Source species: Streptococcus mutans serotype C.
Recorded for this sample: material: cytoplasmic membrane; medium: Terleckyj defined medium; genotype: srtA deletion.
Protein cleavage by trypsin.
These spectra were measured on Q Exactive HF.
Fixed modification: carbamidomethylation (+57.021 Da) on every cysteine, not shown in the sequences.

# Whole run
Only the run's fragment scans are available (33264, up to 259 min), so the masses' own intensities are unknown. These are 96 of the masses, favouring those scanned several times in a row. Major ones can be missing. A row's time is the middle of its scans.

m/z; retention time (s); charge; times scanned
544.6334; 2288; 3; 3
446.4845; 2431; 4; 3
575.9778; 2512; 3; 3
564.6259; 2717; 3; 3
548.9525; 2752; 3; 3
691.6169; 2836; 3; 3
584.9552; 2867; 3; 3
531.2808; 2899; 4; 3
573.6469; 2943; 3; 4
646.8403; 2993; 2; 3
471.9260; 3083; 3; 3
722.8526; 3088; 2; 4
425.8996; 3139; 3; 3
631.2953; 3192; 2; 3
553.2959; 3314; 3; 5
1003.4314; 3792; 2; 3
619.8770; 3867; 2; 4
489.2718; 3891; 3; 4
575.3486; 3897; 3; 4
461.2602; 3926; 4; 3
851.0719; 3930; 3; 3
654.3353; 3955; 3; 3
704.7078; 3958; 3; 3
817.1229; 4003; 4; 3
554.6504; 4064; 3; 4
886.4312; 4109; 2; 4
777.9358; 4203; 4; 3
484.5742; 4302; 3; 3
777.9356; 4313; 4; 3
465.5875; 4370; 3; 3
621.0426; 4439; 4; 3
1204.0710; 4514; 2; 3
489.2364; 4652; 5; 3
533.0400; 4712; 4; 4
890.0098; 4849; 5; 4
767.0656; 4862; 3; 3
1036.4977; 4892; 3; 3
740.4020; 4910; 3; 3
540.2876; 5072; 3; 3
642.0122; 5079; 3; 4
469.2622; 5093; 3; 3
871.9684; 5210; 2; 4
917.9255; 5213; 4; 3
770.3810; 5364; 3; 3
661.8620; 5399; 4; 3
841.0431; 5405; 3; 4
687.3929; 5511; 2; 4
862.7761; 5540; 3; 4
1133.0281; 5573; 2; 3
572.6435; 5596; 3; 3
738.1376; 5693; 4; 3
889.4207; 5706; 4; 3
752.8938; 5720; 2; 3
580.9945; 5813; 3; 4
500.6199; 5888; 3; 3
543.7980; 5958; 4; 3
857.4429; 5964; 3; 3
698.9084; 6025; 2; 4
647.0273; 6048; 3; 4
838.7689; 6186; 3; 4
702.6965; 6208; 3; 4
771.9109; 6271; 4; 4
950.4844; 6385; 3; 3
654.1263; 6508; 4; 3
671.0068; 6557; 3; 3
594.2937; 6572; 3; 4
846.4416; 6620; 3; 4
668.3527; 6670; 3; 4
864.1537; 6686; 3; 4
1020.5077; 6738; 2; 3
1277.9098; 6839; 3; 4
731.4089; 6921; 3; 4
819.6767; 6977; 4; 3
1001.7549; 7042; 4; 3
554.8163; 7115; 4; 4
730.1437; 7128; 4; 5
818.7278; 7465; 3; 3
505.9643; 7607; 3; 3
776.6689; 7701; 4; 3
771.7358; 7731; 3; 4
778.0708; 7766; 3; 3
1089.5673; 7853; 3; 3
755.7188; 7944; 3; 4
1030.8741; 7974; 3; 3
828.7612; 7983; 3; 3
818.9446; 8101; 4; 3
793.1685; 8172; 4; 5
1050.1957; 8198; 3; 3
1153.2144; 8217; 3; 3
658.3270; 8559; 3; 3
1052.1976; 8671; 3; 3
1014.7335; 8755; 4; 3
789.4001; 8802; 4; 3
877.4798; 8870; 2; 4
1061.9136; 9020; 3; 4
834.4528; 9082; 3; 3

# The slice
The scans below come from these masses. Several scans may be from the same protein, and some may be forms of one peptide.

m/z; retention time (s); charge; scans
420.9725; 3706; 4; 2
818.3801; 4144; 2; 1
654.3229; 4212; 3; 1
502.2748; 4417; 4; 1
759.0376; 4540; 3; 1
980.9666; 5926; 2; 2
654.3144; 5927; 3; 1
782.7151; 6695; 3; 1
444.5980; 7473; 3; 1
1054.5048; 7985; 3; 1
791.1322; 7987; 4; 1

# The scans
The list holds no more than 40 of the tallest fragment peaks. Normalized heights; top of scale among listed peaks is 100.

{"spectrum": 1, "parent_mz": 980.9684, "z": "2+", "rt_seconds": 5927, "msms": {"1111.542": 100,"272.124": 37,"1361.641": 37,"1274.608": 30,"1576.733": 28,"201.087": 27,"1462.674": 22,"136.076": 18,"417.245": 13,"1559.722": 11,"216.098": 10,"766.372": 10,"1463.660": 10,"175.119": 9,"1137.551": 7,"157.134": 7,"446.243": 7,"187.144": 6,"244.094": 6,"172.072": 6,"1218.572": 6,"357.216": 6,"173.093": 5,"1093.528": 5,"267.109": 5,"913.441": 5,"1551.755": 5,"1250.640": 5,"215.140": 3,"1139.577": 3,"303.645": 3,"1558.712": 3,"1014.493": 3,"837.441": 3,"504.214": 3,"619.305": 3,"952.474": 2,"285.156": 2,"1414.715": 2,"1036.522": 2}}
Fragment matches:
y1 +R: 175.119
y3 +LE: 417.245
y5 +SD: 619.305
y6 +F: 766.372
y7 +F: 913.441
y8 +T: 1014.493
y9 +P: 1111.542
y10 +Y: 1274.608
y11 +S: 1361.641
y12 +T: 1462.674
y13 +N: 1576.733
b2 +AE: 201.087
b3 +A: 272.124
y9-18: 1093.528
y13-18: 1558.712
a2: 173.093
int. NT: 216.098
Y immonium: 136.076
Best match: AEAINTSYPTFFSDLER
Reliability: 99%

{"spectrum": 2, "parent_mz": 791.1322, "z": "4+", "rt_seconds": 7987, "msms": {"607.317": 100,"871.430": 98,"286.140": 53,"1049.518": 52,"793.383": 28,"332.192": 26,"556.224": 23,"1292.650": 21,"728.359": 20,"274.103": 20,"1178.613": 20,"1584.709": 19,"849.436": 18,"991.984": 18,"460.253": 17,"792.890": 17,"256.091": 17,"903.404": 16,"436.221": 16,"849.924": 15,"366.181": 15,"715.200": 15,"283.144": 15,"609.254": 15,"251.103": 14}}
Fragment matches:
y3 +NAK: 332.192
y4 +Q: 460.253
y5 +F: 607.317
y9: 1049.518
y11 +DK: 1292.650
y12(2+) +Y: 728.359
y13(2+) +E: 792.890
y14(2+) +I: 849.436
y17(2+) +GDL: 991.984
b3 +ASD: 274.103
b6 +YTA: 609.254
b8 +FF: 903.404
b3-18: 256.091
int. LGD: 286.140
int. AFF: 366.181
Best match: ASDYTAFFYLGDLIEYDKTNNIFQNAK
Reliability: 90%

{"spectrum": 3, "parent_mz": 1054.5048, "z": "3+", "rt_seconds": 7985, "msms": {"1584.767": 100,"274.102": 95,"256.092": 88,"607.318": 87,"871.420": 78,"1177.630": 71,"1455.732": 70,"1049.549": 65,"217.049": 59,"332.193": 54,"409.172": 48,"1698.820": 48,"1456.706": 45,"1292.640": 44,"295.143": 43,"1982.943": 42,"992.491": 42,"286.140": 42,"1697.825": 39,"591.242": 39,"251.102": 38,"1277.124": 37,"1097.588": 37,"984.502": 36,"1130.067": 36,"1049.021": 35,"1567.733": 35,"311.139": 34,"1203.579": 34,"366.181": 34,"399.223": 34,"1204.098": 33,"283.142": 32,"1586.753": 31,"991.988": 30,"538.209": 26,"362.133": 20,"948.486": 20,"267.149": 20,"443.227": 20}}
Same neutral mass as scan 2, in a different charge state and at about the same time. The peaks in common include that scan's b3, y3, y5, y11 and y17(2+).
Fragment matches:
y3 +NAK: 332.193
y5 +FQ: 607.318
y8 +NNI: 948.486
y9 +T: 1049.549
y10 +K: 1177.630
y11 +D: 1292.640
y12 +Y: 1455.732
y13 +E: 1584.767
y14 +I: 1697.825
y17 +GDL: 1982.943
y17(2+): 991.988
y19(2+) +YL: 1130.067
y20(2+) +F: 1203.579
y21(2+) +F: 1277.124
b3 +ASD: 274.102
b5 +YT: 538.209
y4-17: 443.227
y13-17: 1567.733
b3-18: 256.092
b6-18: 591.242
int. FF-28: 267.149
int. FY-28: 283.142
int. LGD: 286.140
int. FF: 295.143
int. FY: 311.139
int. AFF: 366.181
int. LGDL: 399.223
y17(2+) iso1: 992.491
y14 iso1: 1698.820
Best match: ASDYTAFFYLGDLIEYDKTNNIFQNAK
Reliability: 99%

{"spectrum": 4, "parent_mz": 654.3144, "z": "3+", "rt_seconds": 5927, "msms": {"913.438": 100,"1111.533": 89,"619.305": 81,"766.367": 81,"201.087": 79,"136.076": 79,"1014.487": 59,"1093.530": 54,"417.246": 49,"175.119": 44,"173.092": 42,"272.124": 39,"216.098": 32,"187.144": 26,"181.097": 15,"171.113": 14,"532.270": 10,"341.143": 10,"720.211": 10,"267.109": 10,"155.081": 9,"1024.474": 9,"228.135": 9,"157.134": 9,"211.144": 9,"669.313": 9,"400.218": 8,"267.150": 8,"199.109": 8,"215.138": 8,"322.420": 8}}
The same neutral mass as scan 1, at another charge and at about the same time. Recurring here: scan 1's b3, y1, y3, y5, y6, y7, y8 and y9.
Fragment matches:
y1 +R: 175.119
y3 +LE: 417.246
y4 +D: 532.270
y5 +S: 619.305
y6 +F: 766.367
y7 +F: 913.438
y8 +T: 1014.487
y9 +P: 1111.533
b2 +AE: 201.087
b3 +A: 272.124
y3-17: 400.218
y9-18: 1093.530
b7-18: 669.313
a2: 173.092
int. PT-28: 171.113
int. PT-18: 181.097
int. PT: 199.109
int. NT: 216.098
int. IN: 228.135
Y immonium: 136.076
Best match: AEAINTSYPTFFSDLER
Reliability: 99%

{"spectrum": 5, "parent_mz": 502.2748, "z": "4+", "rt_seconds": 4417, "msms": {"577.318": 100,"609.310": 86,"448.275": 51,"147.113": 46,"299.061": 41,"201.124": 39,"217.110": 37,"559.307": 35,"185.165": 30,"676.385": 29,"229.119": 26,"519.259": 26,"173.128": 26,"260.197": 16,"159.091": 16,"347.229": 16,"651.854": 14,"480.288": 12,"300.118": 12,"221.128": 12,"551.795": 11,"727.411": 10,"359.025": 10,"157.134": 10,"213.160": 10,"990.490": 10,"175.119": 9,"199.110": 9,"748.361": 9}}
Fragment matches:
y1 +K: 147.113
y2 +L: 260.197
y3 +S: 347.229
y4 +T: 448.275
y5 +E: 577.318
y6 +V: 676.385
b7: 727.411
b10(2+) +FLD: 551.795
b11(2+) +D: 609.310
y5-18: 559.307
int. SL-28: 173.128
int. IV-28: 185.165
int. SL: 201.124
int. IV: 213.160
int. LD: 229.119
Best match: AGVKDKQFLDDIVETSLK
Reliability: 99%

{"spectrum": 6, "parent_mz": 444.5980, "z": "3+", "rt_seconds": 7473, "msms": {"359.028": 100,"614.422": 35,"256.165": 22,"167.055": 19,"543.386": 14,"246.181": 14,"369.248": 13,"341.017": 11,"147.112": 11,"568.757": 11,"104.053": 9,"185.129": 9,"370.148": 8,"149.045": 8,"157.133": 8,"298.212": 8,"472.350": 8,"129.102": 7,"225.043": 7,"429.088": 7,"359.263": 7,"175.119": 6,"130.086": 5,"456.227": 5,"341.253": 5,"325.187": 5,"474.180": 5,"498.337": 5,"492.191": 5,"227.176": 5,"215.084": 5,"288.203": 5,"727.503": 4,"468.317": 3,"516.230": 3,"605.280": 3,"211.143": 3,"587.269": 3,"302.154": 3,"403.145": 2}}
Fragment matches:
y1 +K: 147.112
y2 +V: 246.181
y3 +L: 359.263
y4 +L: 472.350
y5 +A: 543.386
y6 +A: 614.422
y7 +I: 727.503
b3 +IGM: 302.154
b6 +MTA: 605.280
y1-18: 129.102
y1-17: 130.086
y3-18: 341.253
b5-18: 516.230
b6-18: 587.269
int. AIA: 256.165
int. ALL: 298.212
int. IAAL: 369.248
M immonium: 104.053
Best match: IGMMTAIAALLVK
Reliability: 99%

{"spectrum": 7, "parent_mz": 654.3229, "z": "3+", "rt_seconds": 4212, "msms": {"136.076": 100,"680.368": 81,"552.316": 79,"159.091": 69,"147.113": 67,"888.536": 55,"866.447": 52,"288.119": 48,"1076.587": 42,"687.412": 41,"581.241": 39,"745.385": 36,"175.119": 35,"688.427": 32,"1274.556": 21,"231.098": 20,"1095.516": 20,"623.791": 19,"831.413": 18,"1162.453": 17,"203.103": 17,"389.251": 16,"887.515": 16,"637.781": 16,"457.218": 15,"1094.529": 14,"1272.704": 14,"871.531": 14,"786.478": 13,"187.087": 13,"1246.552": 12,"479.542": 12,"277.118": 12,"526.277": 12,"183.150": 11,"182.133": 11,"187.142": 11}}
Fragment matches:
y1 +R: 175.119
y3 +IT: 389.251
y4 +Y: 552.316
y5 +Q: 680.368
y6 +W: 866.447
b7: 831.413
b9 +YT: 1095.516
int. TE-28: 203.103
int. TE: 231.098
Y immonium: 136.076
W immonium: 159.091
Best match: KLTETEEYTWQYITR
Reliability: 90%

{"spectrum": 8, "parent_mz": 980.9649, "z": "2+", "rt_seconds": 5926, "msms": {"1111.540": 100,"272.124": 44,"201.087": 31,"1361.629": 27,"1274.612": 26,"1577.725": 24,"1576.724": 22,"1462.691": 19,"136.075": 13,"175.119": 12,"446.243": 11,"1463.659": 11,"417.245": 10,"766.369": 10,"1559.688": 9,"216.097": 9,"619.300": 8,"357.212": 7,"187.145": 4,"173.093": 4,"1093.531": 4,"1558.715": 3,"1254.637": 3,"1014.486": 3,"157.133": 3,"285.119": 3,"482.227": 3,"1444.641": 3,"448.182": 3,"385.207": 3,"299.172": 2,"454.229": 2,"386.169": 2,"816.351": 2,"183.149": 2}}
Same neutral mass as scan 4, in a different charge state and at about the same time. Recurring here: that scan's b2, b3, y1, y3, y5, y6, y8 and y9.
Fragment matches:
y1 +R: 175.119
y3 +LE: 417.245
y5 +SD: 619.300
y6 +F: 766.369
y8 +TF: 1014.486
y9 +P: 1111.540
y10 +Y: 1274.612
y11 +S: 1361.629
y12 +T: 1462.691
y13 +N: 1576.724
b2 +AE: 201.087
b3 +A: 272.124
b4 +I: 385.207
y9-18: 1093.531
y13-18: 1558.715
y13-17: 1559.688
b5-17: 482.227
a2: 173.093
a4: 357.212
int. NT: 216.097
int. AIN: 299.172
Y immonium: 136.075
y13 iso1: 1577.725
Best match: AEAINTSYPTFFSDLER
Reliability: 99%

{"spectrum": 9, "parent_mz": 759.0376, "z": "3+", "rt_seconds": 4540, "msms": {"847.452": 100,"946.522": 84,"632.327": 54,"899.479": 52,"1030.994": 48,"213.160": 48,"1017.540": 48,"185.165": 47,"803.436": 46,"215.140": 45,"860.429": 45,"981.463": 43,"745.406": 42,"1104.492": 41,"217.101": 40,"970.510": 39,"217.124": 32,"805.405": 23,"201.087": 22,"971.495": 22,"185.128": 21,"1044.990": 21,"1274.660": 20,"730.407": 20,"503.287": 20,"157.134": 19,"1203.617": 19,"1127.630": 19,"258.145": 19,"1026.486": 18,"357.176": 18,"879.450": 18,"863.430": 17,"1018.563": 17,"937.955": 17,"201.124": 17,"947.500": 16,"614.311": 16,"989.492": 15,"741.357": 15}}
Fragment matches:
y4: 503.287
y5 +E: 632.327
y6 +I: 745.406
y7 +D: 860.429
y8 +E: 989.492
y9 +D: 1104.492
b9: 899.479
b10 +A: 970.510
y2-18: 258.145
y5-18: 614.311
int. IEN: 357.176
Best match: GAESVKVDLAAEDEDIENLEK with an M+1 precursor
Reliability: 90%

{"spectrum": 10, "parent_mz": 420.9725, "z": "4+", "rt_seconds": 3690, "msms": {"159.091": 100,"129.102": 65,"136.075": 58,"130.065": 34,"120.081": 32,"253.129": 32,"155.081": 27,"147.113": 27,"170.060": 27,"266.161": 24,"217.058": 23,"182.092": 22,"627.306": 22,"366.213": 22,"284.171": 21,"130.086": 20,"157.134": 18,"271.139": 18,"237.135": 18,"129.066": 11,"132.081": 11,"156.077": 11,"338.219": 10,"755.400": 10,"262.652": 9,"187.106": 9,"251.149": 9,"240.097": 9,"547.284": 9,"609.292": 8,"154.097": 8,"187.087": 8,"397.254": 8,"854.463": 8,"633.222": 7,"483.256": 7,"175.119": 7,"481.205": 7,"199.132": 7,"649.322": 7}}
Fragment matches:
y1 +K: 147.113
y2 +H: 284.171
y3 +L: 397.254
y3(2+): 199.132
y5 +DD: 627.306
y6 +K: 755.400
y7 +V: 854.463
y10(2+) +WEQ: 649.322
b3 +QAA: 271.139
y1-18: 129.102
y1-17: 130.086
y2-18: 266.161
y5-18: 609.292
y8-17(2+): 483.256
y9-18(2+): 547.284
b2-18: 182.092
b3-18: 253.129
b4-18: 366.213
int. LH: 251.149
int. DDLH: 481.205
W immonium: 159.091
Best match: QAALWEQVKDDLHK
Reliability: 99%

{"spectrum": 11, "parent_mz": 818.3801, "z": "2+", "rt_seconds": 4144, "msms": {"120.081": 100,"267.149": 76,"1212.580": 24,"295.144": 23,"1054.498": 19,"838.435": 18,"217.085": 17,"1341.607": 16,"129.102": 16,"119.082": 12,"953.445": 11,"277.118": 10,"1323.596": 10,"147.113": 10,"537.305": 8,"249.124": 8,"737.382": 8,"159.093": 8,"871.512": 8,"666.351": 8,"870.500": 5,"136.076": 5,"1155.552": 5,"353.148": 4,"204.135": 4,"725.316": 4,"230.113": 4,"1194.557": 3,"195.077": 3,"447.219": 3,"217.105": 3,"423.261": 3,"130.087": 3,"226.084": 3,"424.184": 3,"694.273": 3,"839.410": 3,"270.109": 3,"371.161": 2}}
Fragment matches:
y1 +K: 147.113
y3 +YI: 423.261
y4 +N: 537.305
y5 +E: 666.351
y6 +A: 737.382
y7 +T: 838.435
y8 +D: 953.445
y9 +T: 1054.498
y10 +T: 1155.552
y11 +G: 1212.580
y12 +E: 1341.607
b2 +FF: 295.144
b3 +E: 424.184
y1-18: 129.102
y1-17: 130.087
y11-18: 1194.557
y12-18: 1323.596
a2: 267.149
int. FE-28: 249.124
int. FE: 277.118
F immonium: 120.081
Y immonium: 136.076
Best match: FFEGTTDTAENYIK
Reliability: 99%

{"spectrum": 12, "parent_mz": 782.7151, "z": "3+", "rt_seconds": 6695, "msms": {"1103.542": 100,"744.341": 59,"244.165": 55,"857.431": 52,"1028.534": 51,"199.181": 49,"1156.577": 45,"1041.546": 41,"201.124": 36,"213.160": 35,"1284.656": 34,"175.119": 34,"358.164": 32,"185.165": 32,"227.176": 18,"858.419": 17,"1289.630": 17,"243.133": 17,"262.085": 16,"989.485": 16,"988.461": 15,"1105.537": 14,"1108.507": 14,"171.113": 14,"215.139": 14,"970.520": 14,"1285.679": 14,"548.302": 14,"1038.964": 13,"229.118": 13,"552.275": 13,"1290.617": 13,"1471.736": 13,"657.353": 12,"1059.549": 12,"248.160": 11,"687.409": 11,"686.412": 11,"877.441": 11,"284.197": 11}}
Fragment matches:
y1 +R: 175.119
y5: 744.341
y6 +L: 857.431
y7 +L: 970.520
y8 +A: 1041.546
y9 +D: 1156.577
y10 +K: 1284.656
y15(2+): 988.461
y16(2+) +T: 1038.964
b2 +IG: 171.113
y18-17(2+): 1108.507
Best match: IGVTCTDEWKDALLCFYVR
Reliability: 99%

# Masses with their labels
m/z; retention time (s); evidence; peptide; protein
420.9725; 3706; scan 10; QAALWEQVKDDLHK; pstB2
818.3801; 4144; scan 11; FFEGTTDTAENYIK; ruvA
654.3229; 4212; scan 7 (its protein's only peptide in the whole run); KLTETEEYTWQYITR; MurR/RpiR family transcriptional regulator (A0AAX1K1M9) (rests on one peptide)
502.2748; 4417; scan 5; AGVKDKQFLDDIVETSLK; pstB2
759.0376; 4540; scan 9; GAESVKVDLAAEDEDIENLEK with an M+1 precursor; Flavodoxin (A0AAX1K3W4)
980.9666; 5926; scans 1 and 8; AEAINTSYPTFFSDLER; aroA
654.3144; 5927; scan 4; AEAINTSYPTFFSDLER; aroA
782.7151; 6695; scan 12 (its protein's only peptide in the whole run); IGVTCTDEWKDALLCFYVR; Putative 3-methyladenine DNA glycosylase (A0AAX1K203) (rests on one peptide)
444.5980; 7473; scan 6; IGMMTAIAALLVK; aroA
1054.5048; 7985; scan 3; ASDYTAFFYLGDLIEYDKTNNIFQNAK; pstB2
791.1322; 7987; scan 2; ASDYTAFFYLGDLIEYDKTNNIFQNAK; pstB2

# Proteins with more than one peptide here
- Scans 1, 4, 6 and 8: 2 peptides of 3-phosphoshikimate 1-carboxyvinyltransferase (aroA, Q8DUV8). These scans cover residues 386-398 and 407-423 of its 427 residues.
- Scans 2, 3, 5 and 10: 3 peptides of Phosphate import ATP-binding protein PstB 2 (pstB2, Q8DU23). These scans cover residues 128-159 and 228-254 of its 267 residues.